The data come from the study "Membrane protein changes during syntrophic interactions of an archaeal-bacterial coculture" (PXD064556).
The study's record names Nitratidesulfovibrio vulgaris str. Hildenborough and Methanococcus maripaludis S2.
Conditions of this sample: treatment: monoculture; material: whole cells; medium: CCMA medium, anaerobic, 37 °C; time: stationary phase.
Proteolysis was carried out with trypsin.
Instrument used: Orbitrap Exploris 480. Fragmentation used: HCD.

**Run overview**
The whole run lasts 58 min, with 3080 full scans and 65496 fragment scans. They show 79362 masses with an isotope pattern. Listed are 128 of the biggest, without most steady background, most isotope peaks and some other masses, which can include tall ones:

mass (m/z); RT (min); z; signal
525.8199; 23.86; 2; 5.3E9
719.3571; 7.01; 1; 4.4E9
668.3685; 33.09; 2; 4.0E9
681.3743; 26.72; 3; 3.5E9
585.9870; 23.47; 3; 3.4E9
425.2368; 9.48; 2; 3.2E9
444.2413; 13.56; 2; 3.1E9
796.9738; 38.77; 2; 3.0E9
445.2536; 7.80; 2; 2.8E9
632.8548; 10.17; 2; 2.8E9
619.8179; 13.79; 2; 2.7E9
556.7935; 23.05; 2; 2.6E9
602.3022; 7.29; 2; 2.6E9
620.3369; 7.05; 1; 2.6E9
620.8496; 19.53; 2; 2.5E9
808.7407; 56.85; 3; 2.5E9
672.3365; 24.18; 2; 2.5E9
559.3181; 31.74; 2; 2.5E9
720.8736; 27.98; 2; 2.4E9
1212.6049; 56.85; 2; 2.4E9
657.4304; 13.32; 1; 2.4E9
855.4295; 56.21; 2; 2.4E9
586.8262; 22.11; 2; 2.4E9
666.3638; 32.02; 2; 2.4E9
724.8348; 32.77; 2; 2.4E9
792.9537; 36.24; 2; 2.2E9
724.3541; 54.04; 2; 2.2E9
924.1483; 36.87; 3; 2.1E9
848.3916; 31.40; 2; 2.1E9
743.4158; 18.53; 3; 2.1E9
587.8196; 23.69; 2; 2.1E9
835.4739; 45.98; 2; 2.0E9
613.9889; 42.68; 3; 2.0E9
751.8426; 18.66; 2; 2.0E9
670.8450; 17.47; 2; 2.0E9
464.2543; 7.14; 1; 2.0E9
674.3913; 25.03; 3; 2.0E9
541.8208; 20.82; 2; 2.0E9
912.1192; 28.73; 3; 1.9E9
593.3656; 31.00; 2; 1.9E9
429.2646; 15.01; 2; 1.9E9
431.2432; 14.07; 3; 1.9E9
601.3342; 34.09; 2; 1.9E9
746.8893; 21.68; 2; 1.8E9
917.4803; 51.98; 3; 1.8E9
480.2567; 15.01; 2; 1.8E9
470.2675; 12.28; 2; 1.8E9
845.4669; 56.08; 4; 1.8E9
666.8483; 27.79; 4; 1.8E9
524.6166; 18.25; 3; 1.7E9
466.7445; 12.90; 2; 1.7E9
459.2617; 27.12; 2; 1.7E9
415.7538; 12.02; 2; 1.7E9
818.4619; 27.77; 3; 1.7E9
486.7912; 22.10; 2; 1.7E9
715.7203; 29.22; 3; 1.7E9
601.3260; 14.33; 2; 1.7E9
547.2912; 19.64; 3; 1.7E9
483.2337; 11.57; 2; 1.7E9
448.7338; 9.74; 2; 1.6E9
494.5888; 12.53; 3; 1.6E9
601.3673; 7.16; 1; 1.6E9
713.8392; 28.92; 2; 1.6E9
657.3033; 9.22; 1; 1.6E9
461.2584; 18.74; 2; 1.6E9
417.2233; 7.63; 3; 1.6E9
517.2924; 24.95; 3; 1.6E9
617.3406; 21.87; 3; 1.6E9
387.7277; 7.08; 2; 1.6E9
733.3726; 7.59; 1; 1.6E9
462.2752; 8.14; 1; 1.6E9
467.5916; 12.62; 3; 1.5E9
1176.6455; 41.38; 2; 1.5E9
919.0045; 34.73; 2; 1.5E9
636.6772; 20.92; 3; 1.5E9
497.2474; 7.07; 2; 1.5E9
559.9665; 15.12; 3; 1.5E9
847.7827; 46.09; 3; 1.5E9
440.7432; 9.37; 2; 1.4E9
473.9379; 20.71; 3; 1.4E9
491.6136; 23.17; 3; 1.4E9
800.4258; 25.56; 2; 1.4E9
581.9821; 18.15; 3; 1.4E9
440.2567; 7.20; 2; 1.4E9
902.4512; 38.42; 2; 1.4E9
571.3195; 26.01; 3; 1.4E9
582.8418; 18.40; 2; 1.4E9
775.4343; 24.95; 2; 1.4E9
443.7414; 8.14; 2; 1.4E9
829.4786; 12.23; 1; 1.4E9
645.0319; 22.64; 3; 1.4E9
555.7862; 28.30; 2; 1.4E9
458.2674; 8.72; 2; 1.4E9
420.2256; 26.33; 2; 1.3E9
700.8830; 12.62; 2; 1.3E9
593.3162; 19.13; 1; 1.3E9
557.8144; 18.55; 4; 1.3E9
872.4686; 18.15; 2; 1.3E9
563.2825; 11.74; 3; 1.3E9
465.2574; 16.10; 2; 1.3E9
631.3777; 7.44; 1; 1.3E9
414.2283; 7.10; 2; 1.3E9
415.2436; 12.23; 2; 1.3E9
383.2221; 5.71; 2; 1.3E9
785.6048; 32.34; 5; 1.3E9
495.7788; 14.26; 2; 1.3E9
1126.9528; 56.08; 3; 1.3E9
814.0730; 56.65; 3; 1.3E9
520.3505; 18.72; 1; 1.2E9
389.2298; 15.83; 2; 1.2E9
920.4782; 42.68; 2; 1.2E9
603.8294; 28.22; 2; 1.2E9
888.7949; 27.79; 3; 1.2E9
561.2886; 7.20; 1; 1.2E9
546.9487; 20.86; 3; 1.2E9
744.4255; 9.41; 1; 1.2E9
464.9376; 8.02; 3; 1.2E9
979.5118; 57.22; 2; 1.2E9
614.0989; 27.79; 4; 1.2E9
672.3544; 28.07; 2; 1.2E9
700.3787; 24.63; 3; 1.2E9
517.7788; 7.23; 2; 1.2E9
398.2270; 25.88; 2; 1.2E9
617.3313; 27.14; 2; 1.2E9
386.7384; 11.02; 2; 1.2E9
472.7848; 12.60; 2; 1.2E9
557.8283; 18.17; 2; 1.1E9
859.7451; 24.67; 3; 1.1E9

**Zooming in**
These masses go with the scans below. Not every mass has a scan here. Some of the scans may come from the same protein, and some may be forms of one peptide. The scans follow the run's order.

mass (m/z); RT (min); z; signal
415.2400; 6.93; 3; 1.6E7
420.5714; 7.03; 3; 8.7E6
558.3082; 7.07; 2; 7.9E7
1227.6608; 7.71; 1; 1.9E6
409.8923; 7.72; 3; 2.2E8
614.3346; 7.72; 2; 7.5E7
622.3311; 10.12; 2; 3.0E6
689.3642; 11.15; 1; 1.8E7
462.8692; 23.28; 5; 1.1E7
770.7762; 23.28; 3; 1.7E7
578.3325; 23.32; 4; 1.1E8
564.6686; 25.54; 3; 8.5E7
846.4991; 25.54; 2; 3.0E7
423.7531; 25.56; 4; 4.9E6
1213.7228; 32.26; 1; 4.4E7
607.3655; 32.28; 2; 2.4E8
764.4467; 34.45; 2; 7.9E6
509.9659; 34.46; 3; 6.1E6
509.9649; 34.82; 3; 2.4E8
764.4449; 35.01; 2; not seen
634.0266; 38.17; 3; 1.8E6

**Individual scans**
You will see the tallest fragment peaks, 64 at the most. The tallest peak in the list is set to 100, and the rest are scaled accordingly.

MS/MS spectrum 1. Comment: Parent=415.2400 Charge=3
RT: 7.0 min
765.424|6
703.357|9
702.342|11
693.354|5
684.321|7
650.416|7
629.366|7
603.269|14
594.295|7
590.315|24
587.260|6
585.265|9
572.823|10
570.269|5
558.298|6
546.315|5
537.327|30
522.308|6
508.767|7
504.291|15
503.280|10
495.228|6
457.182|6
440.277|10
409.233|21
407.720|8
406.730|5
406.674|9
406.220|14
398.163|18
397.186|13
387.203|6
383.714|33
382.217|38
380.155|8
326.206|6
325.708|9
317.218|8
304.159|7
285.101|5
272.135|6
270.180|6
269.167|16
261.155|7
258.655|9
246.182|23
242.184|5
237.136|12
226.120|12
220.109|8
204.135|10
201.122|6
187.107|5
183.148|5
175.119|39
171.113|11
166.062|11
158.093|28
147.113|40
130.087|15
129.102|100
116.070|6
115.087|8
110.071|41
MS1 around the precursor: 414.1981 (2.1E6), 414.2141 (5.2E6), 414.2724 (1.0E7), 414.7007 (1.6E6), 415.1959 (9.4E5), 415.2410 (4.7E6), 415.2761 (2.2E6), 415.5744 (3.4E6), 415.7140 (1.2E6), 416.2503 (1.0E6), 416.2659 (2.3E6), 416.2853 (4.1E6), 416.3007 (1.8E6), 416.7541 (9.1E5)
Proposed peptides:
  VHNKDLPHRK: very strong, 99%
Assigned peaks: immonium H at 110.071, y1-H2O+ at 129.102, y1-NH3+ at 130.087, y1+ at 147.113, b2+ at 237.136, y4++ at 269.167, y5++ at 325.708, y9+++ at 382.217, precursor-H2O+++ at 409.233, y3+ at 440.277, y8++ at 504.291, y4+ at 537.327, y9++ at 572.823, b5+ at 594.295, y5+ at 650.416

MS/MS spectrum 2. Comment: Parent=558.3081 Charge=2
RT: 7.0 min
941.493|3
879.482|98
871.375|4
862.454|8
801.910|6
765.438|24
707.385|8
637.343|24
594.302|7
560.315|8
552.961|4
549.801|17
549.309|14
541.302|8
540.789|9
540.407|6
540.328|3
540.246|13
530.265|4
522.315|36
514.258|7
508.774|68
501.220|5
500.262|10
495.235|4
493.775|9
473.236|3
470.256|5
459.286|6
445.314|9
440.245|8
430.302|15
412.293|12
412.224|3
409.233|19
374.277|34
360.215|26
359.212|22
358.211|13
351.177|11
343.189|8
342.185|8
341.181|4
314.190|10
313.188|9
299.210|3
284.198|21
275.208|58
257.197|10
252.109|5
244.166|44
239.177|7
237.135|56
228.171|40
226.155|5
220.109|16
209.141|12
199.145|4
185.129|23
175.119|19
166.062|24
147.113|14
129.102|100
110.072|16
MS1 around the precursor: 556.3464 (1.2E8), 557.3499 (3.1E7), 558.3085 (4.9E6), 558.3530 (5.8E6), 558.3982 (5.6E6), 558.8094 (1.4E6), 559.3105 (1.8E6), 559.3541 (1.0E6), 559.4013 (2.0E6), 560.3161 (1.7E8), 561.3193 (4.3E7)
Against scan 1, this peptide measures about 128.10 Da lighter. Recurring here: scan 1's b2+ and b5+. Moved by the same mass, divided by the ion's charge: that scan's y4+ to 409.233 (y3+ here), y5+ to 522.315 (y4+ here), y8++ to 440.245 (y7++ here), y9++ to 508.774 (y8++ here).
Proposed peptides:
  VHNKDLPHR: very strong, 99%
Assigned peaks: immonium H at 110.072, y1+ at 175.119, a2+ at 209.141, b2+ at 237.135, int HN at 252.109, b3+ at 351.177, y3+ at 409.233, y7++ at 440.245, int HNKD at 495.235, y8-NH3++ at 500.262, y8++ at 508.774, y4+ at 522.315, b5+ at 594.302, y5+ at 637.343, b6+ at 707.385, y6+ at 765.438, y7-NH3+ at 862.454, y7+ at 879.482, b8+ at 941.493

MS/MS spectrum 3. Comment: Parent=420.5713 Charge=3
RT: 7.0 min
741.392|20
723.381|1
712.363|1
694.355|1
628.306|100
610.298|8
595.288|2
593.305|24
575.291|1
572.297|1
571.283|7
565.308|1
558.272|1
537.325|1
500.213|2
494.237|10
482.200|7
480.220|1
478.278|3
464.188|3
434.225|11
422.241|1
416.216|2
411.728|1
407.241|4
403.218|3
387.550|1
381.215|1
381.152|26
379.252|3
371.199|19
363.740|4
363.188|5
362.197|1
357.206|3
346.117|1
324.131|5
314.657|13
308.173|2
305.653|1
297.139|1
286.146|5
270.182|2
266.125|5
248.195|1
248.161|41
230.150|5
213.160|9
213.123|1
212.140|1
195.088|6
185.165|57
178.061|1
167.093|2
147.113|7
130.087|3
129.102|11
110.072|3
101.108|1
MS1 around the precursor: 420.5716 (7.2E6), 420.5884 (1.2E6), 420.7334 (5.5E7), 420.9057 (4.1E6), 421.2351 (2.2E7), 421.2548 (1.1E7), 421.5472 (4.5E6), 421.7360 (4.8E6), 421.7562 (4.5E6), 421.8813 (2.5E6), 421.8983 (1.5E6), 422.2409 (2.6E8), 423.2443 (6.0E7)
Proposed peptides: none found

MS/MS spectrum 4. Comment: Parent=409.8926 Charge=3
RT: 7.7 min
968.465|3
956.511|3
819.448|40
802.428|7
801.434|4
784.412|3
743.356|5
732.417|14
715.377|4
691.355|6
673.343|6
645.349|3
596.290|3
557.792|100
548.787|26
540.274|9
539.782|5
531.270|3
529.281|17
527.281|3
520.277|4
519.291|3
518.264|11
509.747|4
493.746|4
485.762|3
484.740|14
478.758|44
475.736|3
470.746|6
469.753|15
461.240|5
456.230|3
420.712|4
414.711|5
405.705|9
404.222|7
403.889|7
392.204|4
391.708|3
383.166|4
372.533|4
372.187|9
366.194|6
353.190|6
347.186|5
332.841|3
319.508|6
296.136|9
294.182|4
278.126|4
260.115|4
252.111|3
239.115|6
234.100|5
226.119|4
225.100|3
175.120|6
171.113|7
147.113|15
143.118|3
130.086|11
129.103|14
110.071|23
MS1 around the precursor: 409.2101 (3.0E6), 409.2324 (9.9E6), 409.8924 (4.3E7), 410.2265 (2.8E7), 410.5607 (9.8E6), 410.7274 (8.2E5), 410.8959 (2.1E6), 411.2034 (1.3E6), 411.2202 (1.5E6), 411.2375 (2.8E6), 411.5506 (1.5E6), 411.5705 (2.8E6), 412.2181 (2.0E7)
Proposed peptides:
  IGTHSGRFPQK: very strong, 99%
Assigned peaks: immonium H at 110.071, y1-H2O+ at 129.103, y1-NH3+ at 130.086, a2+ at 143.118, y1+ at 147.113, b2+ at 171.113, int HS at 225.100, int PQ at 226.119, int TH at 239.115, int GTH-H2O at 278.126, int GTH at 296.136, y8+++ at 319.508, y9+++ at 353.190, int GTHS at 383.166, precursor-H2O+++ at 403.889, precursor-H2O+++ 13C at 404.222, y8-H2O++ at 469.753, y8++ at 478.758, y4+ at 519.291, y9-H2O++ at 520.277, y9++ at 529.281, y10-H2O++ at 548.787, y10++ at 557.792, y6+ at 732.417, y7-H2O+ at 801.434, y7-NH3+ at 802.428, y7+ at 819.448, y8+ at 956.511

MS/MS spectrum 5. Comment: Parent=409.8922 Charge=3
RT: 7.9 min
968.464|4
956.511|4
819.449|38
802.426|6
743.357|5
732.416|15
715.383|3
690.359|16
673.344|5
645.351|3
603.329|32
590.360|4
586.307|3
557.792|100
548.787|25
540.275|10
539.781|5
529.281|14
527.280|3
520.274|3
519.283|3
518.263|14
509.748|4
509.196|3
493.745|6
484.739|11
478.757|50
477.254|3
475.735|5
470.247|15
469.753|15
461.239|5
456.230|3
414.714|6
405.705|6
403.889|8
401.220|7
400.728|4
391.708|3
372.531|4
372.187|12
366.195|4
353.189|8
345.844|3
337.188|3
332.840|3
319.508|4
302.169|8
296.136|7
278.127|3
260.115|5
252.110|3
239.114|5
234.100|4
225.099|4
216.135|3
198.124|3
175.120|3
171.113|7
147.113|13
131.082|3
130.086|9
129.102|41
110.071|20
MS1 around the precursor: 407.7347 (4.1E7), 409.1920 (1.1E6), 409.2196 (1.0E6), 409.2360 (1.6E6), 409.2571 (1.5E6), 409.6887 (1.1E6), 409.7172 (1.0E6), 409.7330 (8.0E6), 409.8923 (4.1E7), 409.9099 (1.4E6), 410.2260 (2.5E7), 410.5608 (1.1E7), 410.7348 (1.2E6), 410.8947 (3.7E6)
Same precursor as scan 4 and at about the same time. Shared peaks include that scan's y6+, y7+, y8+, y8++, y8+++, y9++, y9+++ and y10++.
Proposed peptides:
  IGTHSGRFPQK: very strong, 99%
Assigned peaks: immonium H at 110.071, y1-H2O+ at 129.102, y1-NH3+ at 130.086, y1+ at 147.113, b2+ at 171.113, int HS at 225.099, int TH at 239.114, int GTH-H2O at 278.127, int GTH at 296.136, y8+++ at 319.508, y9+++ at 353.189, y7-H2O++ at 401.220, precursor-H2O+++ at 403.889, y8-H2O++ at 469.753, y8-NH3++ at 470.247, b9++ at 477.254, y8++ at 478.757, y9-H2O++ at 520.274, y9++ at 529.281, y10-H2O++ at 548.787, y10++ at 557.792, y6-NH3+ at 715.383, y6+ at 732.416, y7-NH3+ at 802.426, y7+ at 819.449, y8+ at 956.511

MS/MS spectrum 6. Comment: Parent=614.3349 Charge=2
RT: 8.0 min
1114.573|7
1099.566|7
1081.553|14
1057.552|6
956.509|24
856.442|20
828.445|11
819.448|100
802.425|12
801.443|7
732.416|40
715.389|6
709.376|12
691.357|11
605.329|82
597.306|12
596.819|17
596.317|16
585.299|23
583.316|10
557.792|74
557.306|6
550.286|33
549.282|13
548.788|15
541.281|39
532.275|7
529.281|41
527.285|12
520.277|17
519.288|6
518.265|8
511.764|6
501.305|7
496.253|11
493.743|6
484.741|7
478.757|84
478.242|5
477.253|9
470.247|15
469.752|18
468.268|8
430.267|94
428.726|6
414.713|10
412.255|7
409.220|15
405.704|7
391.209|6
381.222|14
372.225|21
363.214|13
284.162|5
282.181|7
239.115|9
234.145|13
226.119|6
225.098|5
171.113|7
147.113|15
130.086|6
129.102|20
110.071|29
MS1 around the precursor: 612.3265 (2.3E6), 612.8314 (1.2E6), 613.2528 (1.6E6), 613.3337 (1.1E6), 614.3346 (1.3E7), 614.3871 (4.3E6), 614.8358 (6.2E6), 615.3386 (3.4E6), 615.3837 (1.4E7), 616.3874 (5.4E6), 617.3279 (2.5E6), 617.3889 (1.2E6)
The same neutral mass as scan 5, in a different charge state and at about the same time. The peaks in common include that scan's b9++, y1+, y6+, y7+, y8+, y8++, y9++ and y10++.
Proposed peptides:
  IGTHSGRFPQK: very strong, 99%
Assigned peaks: immonium H at 110.071, y1-H2O+ at 129.102, y1-NH3+ at 130.086, y1+ at 147.113, b2+ at 171.113, int HS at 225.098, int PQ at 226.119, int TH at 239.115, y3+ at 372.225, a4+ at 381.222, b4-H2O+ at 391.209, b4+ at 409.220, b8++ at 428.726, y8-H2O++ at 469.752, y8-NH3++ at 470.247, b9++ at 477.253, b5-H2O+ at 478.242, y8++ at 478.757, b5+ at 496.253, y4+ at 519.288, y9-H2O++ at 520.277, y9++ at 529.281, b10-H2O++ at 532.275, b10++ at 541.281, y10-H2O++ at 548.788, y10-NH3++ at 549.282, y10++ at 557.792, precursor-H2O++ at 605.329, b7+ at 709.376, y6-NH3+ at 715.389, y6+ at 732.416, y7-H2O+ at 801.443, y7-NH3+ at 802.425, y7+ at 819.448, a8+ at 828.445, b8+ at 856.442, y8+ at 956.509, y9+ at 1057.552, b10+ at 1081.553, y10+ at 1114.573

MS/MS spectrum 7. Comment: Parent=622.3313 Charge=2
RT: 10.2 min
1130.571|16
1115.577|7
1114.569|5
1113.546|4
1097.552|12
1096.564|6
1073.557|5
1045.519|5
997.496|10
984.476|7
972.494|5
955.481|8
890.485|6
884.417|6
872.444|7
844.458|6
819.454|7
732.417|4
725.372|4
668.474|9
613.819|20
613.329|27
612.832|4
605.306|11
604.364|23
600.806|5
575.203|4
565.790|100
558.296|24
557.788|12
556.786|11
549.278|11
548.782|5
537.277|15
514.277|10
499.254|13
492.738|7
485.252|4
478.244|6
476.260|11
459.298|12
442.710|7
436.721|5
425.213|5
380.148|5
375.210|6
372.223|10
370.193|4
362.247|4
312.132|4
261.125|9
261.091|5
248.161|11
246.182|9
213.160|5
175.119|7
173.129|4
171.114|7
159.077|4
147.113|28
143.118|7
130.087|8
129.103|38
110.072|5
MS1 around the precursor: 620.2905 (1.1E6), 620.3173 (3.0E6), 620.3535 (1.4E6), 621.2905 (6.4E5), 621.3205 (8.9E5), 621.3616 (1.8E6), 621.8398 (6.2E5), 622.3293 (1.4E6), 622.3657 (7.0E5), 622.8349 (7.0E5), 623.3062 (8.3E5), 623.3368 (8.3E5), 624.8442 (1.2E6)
Against scan 4, the neutral mass is about 15.99 Da heavier. Shared peaks include scan 4's b2+, y1+, y6+ and y7+. Moved by the same mass, divided by the ion's charge: scan 4's y8+ to 972.494, y9++ to 537.277, y10++ to 565.790.
Proposed peptides:
  IGTH[Oxidation]SGRFPQK: strong, 90%
Assigned peaks: immonium H at 110.072, y1-H2O+ at 129.103, y1-NH3+ at 130.087, a2+ at 143.118, y1+ at 147.113, int GT at 159.077, b2+ at 171.114, int GTH[Oxidation] at 312.132, y3+ at 372.223, b4+ at 425.213, b8++ at 436.721, y8-NH3++ at 478.244, b9++ at 485.252, y9++ at 537.277, b10++ at 549.278, y10-H2O++ at 556.786, y10++ at 565.790, precursor-H2O++ at 613.329, precursor-NH3++ at 613.819, b7+ at 725.372, y6+ at 732.417, y7+ at 819.454, b8+ at 872.444, y8-NH3+ at 955.481, y8+ at 972.494, y9+ at 1073.557, b10+ at 1097.552, y10-NH3+ at 1113.546, y10+ at 1130.571

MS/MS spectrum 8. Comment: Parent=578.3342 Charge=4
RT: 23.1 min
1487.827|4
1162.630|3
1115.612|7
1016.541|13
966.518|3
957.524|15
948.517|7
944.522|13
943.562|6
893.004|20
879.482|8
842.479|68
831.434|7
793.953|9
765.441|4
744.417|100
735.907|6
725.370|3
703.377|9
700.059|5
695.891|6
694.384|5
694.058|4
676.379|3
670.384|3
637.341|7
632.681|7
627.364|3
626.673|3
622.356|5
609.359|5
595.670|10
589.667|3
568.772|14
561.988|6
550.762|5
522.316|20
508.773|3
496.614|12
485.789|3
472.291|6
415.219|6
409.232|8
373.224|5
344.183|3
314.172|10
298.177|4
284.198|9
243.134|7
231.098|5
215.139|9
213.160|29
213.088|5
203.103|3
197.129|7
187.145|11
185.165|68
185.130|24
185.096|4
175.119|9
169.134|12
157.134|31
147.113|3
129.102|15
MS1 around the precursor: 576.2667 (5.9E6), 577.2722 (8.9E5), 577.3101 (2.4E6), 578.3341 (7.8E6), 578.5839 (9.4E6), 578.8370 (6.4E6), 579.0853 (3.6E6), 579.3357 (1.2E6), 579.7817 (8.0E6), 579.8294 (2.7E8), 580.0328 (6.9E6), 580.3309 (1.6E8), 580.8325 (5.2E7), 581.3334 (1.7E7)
Against scan 2, the neutral mass is about 1194.71 Da heavier. Shared peaks include scan 2's y1+, y3+, y4+, y5+, y6+, y7+ and y8++.
Proposed peptides:
  VIALETPVPFKVHNKDLPHR: very strong, 99%
Assigned peaks: int IA-CO at 157.134, int PV-CO at 169.134, y1+ at 175.119, int IA at 185.130, a2+ at 185.165, int PV at 197.129, int ET-CO at 203.103, int ET-H2O at 213.088, b2+ at 213.160, int LE-CO at 215.139, int ET at 231.098, int LE at 243.134, b3+ at 284.198, int TPV at 298.177, int ALE at 314.172, int LET at 344.183, int PFK at 373.224, y3+ at 409.232, int ALET at 415.219, int VPFK at 472.291, y12+++ at 496.614, y8++ at 508.773, y4+ at 522.316, y14+++ at 561.988, y15+++ at 595.670, b6-H2O+ at 609.359, y10++ at 622.356, y5+ at 637.341, y17+++ at 676.379, y11++ at 695.891, y18+++ at 700.059, y12-NH3++ at 735.907, y12++ at 744.417, y6+ at 765.441, y13++ at 793.953, y14++ at 842.479, y7+ at 879.482, y15++ at 893.004, y16-H2O++ at 948.517, y16++ at 957.524, y8+ at 1016.541, y9+ at 1115.612, y12+ at 1487.827

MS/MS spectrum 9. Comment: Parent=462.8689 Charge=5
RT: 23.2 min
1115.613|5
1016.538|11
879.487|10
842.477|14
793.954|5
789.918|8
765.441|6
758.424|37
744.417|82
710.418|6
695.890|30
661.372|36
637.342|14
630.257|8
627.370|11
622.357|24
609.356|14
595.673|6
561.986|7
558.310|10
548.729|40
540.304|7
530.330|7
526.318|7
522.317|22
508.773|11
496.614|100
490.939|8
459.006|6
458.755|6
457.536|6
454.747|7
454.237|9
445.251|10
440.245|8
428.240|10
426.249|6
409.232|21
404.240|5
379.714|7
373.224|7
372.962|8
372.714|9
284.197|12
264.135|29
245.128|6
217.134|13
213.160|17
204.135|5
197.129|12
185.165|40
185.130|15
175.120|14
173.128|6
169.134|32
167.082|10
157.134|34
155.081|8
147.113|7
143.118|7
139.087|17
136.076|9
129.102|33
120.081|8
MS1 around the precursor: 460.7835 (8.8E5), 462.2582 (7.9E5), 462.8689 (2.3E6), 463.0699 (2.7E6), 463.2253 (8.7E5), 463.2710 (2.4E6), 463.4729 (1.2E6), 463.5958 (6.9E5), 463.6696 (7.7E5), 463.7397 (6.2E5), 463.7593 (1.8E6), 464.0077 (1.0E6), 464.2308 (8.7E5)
Same neutral mass as scan 8, at another charge and at about the same time. The peaks in common include scan 8's y10++, y11++, y12++, y12+++, y13++, y14++, y14+++ and y15+++.
Proposed peptides:
  VIALETPVPFKVHNKDLPHR: very strong, 99%
Assigned peaks: immonium F at 120.081, int IA-CO at 157.134, int PV-CO at 169.134, y1+ at 175.120, int IA at 185.130, a2+ at 185.165, int PV at 197.129, b2+ at 213.160, int PF-CO at 217.134, int PF at 245.128, b3+ at 284.197, int PFK at 373.224, y3+ at 409.232, y7++ at 440.245, y12+++ at 496.614, y8++ at 508.773, y4+ at 522.317, b5+ at 526.318, y9++ at 558.310, y14+++ at 561.986, y15+++ at 595.673, b6-H2O+ at 609.356, y10++ at 622.357, b6+ at 627.370, y5+ at 637.342, y11++ at 695.890, y12++ at 744.417, y6+ at 765.441, y13++ at 793.954, y14++ at 842.477, y7+ at 879.487, y8+ at 1016.538, y9+ at 1115.613

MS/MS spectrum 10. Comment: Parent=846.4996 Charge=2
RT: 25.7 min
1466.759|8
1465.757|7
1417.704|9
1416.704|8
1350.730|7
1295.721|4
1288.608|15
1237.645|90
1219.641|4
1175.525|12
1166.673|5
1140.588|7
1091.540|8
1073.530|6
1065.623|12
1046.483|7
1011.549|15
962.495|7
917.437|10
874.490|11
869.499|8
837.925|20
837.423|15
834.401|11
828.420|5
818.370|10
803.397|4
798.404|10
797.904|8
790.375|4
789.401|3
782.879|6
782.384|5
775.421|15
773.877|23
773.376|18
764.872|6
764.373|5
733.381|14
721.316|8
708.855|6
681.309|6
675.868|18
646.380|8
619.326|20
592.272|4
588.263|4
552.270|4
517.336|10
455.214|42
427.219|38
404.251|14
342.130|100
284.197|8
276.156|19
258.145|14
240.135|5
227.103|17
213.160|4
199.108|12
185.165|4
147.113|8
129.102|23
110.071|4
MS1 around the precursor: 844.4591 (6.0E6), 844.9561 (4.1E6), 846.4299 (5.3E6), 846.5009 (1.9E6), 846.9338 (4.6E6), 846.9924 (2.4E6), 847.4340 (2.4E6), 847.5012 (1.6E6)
Against scan 8, this peptide measures about 618.32 Da lighter. Recurring here: scan 8's b2+ and b3+. Shifted by that mass: that scan's y6+ to 147.113 (y1+ here), y12+ to 869.499 (y7+ here).
Proposed peptides:
  VIALETPVPFKVHNK: strong, 90%
Assigned peaks: immonium H at 110.071, y1-H2O+ at 129.102, y1+ at 147.113, a2+ at 185.165, b2+ at 213.160, b3+ at 284.197, y7+ at 869.499, y9+ at 1065.623, y10+ at 1166.673, y11+ at 1295.721

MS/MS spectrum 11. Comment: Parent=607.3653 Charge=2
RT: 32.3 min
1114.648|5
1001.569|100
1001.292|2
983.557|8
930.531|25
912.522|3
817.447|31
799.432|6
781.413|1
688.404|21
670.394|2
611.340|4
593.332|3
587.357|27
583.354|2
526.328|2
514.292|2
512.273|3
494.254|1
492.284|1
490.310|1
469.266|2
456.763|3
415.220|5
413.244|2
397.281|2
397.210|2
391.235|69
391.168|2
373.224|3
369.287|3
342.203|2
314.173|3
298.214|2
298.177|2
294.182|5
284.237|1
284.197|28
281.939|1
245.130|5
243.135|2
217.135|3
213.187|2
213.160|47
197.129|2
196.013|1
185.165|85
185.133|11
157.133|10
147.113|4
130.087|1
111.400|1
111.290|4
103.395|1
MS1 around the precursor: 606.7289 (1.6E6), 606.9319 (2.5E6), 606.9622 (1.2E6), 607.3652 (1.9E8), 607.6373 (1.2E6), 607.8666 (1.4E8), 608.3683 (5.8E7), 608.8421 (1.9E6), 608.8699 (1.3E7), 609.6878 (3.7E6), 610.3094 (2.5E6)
Relative to scan 10, this peptide measures about 478.27 Da lighter. Shared peaks include that scan's b2+, b3+ and y1+. Moved by the same mass: that scan's y7+ to 391.235 (y3+ here), y9+ to 587.357 (y5+ here), y10+ to 688.404 (y6+ here), y11+ to 817.447 (y7+ here).
Proposed peptides:
  VIALETPVPFK: very strong, 99%
Assigned peaks: y1-NH3+ at 130.087, y1+ at 147.113, a2+ at 185.165, int PV at 197.129, b2+ at 213.160, int PF-CO at 217.135, int LE at 243.135, int PF at 245.130, b3+ at 284.197, y2+ at 294.182, int TPV at 298.177, int IAL at 298.214, int ALE at 314.173, a4+ at 369.287, y3-H2O+ at 373.224, y3+ at 391.235, b4+ at 397.281, int ALET at 415.220, y8-H2O++ at 456.763, y9-H2O++ at 492.284, b5+ at 526.328, y5+ at 587.357, y6-H2O+ at 670.394, y6+ at 688.404, y7-H2O+ at 799.432, y7+ at 817.447, y8-H2O+ at 912.522, y8+ at 930.531, y9-H2O+ at 983.557, y9+ at 1001.569, y10+ at 1114.648

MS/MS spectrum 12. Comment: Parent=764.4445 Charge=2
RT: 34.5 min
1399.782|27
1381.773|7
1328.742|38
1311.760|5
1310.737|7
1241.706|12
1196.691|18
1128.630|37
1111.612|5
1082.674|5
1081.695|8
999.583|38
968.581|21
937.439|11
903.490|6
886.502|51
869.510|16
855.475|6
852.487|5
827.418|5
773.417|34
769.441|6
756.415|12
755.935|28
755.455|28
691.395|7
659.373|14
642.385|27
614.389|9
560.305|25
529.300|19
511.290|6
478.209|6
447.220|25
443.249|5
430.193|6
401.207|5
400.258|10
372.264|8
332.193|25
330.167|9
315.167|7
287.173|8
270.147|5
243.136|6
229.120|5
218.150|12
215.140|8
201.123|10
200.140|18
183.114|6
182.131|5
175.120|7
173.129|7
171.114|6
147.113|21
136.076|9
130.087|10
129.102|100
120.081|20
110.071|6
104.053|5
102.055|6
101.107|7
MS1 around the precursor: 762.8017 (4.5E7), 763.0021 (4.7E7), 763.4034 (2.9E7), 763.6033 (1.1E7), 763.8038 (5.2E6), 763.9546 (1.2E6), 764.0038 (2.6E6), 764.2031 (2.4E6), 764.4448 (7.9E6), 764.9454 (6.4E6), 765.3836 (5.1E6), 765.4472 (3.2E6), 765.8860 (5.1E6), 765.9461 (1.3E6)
Proposed peptides:
  KASLEILNVLDNAK: very strong, 99%
Assigned peaks: a1+ at 101.107, immonium E at 102.055, y1-H2O+ at 129.102, y1-NH3+ at 130.087, y1+ at 147.113, b2-H2O+ at 182.131, b2-NH3+ at 183.114, b2+ at 200.140, y2-NH3+ at 201.123, int LE-CO at 215.140, y2+ at 218.150, int LD at 229.120, int LE at 243.136, b3-NH3+ at 270.147, b3+ at 287.173, y3-NH3+ at 315.167, int SLE at 330.167, y3+ at 332.193, a4+ at 372.264, b4+ at 400.258, int ASLE at 401.207, y4-NH3+ at 430.193, int SLEI at 443.249, y4+ at 447.220, b5-H2O+ at 511.290, b5+ at 529.300, y5+ at 560.305, a6+ at 614.389, b6+ at 642.385, y6+ at 659.373, b13++ at 691.395, precursor-NH3++ at 755.935, y7+ at 773.417, b8-NH3+ at 852.487, b8+ at 869.510, y8+ at 886.502, b9+ at 968.581, y9+ at 999.583, y10-NH3+ at 1111.612, y10+ at 1128.630, b11+ at 1196.691, y11+ at 1241.706, b12+ at 1310.737, y12+ at 1328.742, b13+ at 1381.773, y13+ at 1399.782

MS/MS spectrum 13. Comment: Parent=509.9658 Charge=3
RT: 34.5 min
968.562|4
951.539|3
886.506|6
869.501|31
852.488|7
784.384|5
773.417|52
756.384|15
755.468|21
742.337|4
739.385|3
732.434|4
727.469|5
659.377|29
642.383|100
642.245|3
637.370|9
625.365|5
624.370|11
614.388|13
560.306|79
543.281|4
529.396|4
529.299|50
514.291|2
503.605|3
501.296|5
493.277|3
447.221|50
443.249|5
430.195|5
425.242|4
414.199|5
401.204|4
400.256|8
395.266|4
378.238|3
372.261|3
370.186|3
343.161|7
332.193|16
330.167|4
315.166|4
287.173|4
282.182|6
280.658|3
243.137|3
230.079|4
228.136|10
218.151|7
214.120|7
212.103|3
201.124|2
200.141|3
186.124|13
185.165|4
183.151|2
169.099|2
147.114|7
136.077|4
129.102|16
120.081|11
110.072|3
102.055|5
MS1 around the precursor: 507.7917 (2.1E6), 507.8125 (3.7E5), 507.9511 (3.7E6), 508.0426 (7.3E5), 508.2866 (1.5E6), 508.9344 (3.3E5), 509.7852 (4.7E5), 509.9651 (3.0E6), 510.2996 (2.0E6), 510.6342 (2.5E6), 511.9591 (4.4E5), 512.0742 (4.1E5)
Same neutral mass as scan 12, in a different charge state and at about the same time. The peaks in common include that scan's y1+, y2+, y3+, y4+, y5+, y6+, y7+ and y8+.
Proposed peptides:
  KASLEILNVLDNAK: very strong, 99%
Assigned peaks: immonium E at 102.055, y1-H2O+ at 129.102, y1+ at 147.114, int NV-CO at 186.124, b2+ at 200.141, y2-NH3+ at 201.124, int NV at 214.120, y2+ at 218.151, int LN at 228.136, int DN at 230.079, int LE at 243.137, y5++ at 280.658, b3+ at 287.173, y3-NH3+ at 315.166, int SLE at 330.167, y3+ at 332.193, int LDN at 343.161, a4+ at 372.261, b7++ at 378.238, b4+ at 400.256, int ASLE at 401.204, int LDNA at 414.199, y4-NH3+ at 430.195, int SLEI at 443.249, y4+ at 447.221, b5+ at 529.299, y5-NH3+ at 543.281, y5+ at 560.306, a6+ at 614.388, b6-H2O+ at 624.370, b6+ at 642.383, y6+ at 659.377, a7+ at 727.469, b7+ at 755.468, y7-NH3+ at 756.384, y7+ at 773.417, b8-NH3+ at 852.488, y8+ at 886.506

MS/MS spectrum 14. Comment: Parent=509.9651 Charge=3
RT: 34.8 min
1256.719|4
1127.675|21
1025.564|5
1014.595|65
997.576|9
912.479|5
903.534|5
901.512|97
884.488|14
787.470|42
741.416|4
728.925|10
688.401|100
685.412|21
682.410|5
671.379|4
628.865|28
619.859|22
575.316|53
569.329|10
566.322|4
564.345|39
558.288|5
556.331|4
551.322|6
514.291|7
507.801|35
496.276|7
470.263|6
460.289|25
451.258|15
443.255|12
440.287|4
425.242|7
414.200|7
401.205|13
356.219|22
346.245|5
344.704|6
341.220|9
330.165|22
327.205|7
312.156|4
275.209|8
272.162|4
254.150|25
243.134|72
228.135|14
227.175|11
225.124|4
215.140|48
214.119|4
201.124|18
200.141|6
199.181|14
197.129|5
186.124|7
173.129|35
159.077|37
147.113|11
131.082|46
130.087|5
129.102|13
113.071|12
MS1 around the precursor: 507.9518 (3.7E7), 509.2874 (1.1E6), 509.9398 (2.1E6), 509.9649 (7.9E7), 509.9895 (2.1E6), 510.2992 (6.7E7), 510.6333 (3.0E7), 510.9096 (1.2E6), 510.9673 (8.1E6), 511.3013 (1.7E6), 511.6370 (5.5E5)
Proposed peptides:
  ASLEILNVLDNAKK: very strong, 99%
Assigned peaks: y1-H2O+ at 129.102, y1-NH3+ at 130.087, a2+ at 131.082, y1+ at 147.113, b2+ at 159.077, int SL-CO at 173.129, int NV-CO at 186.124, int IL-CO at 199.181, int AK at 200.141, int SL at 201.124, int NV at 214.119, int LE-CO at 215.140, int LE-H2O at 225.124, int IL at 227.175, int LN at 228.135, int LE at 243.134, b3-H2O+ at 254.150, b3+ at 272.162, y2+ at 275.209, int SLE-H2O at 312.156, int LNV at 327.205, int SLE at 330.165, int ILN at 341.220, y6++ at 344.704, y3+ at 346.245, int LEI at 356.219, b4+ at 401.205, int LDNA at 414.200, int ILNV at 440.287, int SLEI at 443.255, y8++ at 451.258, y4+ at 460.289, int EILN at 470.263, b5-H2O+ at 496.276, y9++ at 507.801, b5+ at 514.291, y5-NH3+ at 558.288, y10++ at 564.345, y5+ at 575.316, y11-H2O++ at 619.859, y11++ at 628.865, y6-NH3+ at 671.379, y12++ at 685.412, y6+ at 688.401, y13++ at 728.925, b7+ at 741.416, y7+ at 787.470, y8-NH3+ at 884.488, y8+ at 901.512, y9-NH3+ at 997.576, y9+ at 1014.595, y10+ at 1127.675, y11+ at 1256.719

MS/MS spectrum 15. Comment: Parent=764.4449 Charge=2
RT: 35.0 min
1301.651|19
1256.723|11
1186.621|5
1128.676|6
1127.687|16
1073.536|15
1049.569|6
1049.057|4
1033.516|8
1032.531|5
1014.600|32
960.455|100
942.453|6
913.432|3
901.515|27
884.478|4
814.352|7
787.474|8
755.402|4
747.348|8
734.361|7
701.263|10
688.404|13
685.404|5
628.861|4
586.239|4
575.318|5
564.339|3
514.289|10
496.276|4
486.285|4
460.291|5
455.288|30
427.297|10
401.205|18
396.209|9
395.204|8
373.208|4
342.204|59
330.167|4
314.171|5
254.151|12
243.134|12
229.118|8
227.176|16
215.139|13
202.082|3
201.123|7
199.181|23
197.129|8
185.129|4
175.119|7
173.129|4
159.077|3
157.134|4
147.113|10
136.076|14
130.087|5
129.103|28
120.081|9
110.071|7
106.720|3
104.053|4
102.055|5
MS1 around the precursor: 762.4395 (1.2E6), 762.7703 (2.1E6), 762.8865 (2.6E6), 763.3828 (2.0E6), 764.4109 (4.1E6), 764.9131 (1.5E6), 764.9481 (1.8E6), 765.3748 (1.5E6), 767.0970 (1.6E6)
Same neutral mass as scan 14, at another charge and at about the same time. Shared peaks include scan 14's y7+, y8+, y9+, y10+, y10++, y11+, y11++ and y12++.
Proposed peptides:
  ASLEILNVLDNAKK: very strong, 99%
Assigned peaks: immonium E at 102.055, y1-H2O+ at 129.103, y1-NH3+ at 130.087, y1+ at 147.113, b2+ at 159.077, b3-H2O+ at 254.151, int SLE at 330.167, a4+ at 373.208, b4+ at 401.205, y4+ at 460.291, b5-H2O+ at 496.276, b5+ at 514.289, y10++ at 564.339, y5+ at 575.318, y11++ at 628.861, y12++ at 685.404, y6+ at 688.404, y7+ at 787.474, y8-NH3+ at 884.478, y8+ at 901.515, y9+ at 1014.600, y10+ at 1127.687, y11+ at 1256.723
Another precursor seems to contribute: IIDLLPETEEDLK, charge 2, m/z 764.41; its peaks: b2+ at 227.176, b3+ at 342.204, b4+ at 455.288, y6+ at 734.361, y8+ at 960.455, y9+ at 1073.536, y10+ at 1186.621, y11+ at 1301.651

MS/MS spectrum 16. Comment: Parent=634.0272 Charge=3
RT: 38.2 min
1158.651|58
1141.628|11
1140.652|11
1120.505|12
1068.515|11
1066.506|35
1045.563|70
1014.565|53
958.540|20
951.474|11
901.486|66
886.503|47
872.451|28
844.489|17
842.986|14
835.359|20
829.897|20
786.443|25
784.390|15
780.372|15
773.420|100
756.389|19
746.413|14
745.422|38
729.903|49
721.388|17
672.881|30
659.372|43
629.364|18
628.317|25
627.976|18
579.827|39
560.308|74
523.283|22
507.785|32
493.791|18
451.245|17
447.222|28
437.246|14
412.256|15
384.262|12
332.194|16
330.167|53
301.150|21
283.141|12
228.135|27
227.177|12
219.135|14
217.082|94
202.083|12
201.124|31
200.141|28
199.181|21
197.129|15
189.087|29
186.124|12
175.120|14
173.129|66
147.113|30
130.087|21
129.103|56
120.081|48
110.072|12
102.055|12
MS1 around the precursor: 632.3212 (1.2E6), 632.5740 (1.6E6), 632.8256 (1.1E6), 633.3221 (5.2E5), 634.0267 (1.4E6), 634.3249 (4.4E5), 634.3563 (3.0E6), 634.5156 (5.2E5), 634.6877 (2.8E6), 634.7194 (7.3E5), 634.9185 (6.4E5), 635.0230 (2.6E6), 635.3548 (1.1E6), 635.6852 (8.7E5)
Relative to scan 13, this peptide measures about 372.18 Da heavier. Shared peaks include that scan's y1+, y3+, y4+, y5+, y6+, y7+ and y8+. Shifted by that mass: that scan's b5+ to 901.486 (b8+ here), b6+ to 1014.565 (b9+ here).
Proposed peptides:
  FPQKASLEILNVLDNAK: very strong, 99%
Assigned peaks: immonium E at 102.055, immonium F at 120.081, y1-H2O+ at 129.103, y1-NH3+ at 130.087, y1+ at 147.113, y2-H2O+ at 200.141, y2-NH3+ at 201.124, int SLE at 330.167, y3+ at 332.194, y4+ at 447.222, b8++ at 451.245, b9++ at 507.785, y5+ at 560.308, y6+ at 659.372, y7-NH3+ at 756.389, y7+ at 773.420, y8+ at 886.503, b8+ at 901.486, b9+ at 1014.565

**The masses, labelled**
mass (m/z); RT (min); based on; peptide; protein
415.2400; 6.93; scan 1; VHNKDLPHRK; rpl22
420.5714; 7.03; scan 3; unassigned; -
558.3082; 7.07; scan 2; VHNKDLPHR; rpl22
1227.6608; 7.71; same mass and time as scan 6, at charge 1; IGTHSGRFPQK; rpl22
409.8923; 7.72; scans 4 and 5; IGTHSGRFPQK; rpl22
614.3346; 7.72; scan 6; IGTHSGRFPQK; rpl22
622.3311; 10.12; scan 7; IGTH[Oxidation]SGRFPQK; rpl22
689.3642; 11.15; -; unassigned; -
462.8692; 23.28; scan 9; VIALETPVPFKVHNKDLPHR; rpl22
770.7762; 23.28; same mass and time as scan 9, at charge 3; VIALETPVPFKVHNKDLPHR; rpl22
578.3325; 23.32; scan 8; VIALETPVPFKVHNKDLPHR; rpl22
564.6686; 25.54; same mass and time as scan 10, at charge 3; VIALETPVPFKVHNK; rpl22
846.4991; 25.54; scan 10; VIALETPVPFKVHNK; rpl22
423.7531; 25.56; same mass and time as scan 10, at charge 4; VIALETPVPFKVHNK; rpl22
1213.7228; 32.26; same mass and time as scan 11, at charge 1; VIALETPVPFK; rpl22
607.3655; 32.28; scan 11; VIALETPVPFK; rpl22
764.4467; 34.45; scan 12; KASLEILNVLDNAK; rpl22
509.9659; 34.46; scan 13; KASLEILNVLDNAK; rpl22
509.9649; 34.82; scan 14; ASLEILNVLDNAKK; rpl22
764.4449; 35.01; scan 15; ASLEILNVLDNAKK; rpl22
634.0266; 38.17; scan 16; FPQKASLEILNVLDNAK; rpl22

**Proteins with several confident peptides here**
- Scans 1, 2, 4, 5, 6, 7, 8, 9, 10, 11, 12, 13, 14, 15 and 16: 9 peptides of Large ribosomal subunit protein uL22 (rpl22, P62649). These scans cover residues 52-72 and 75-99 of its 153 residues.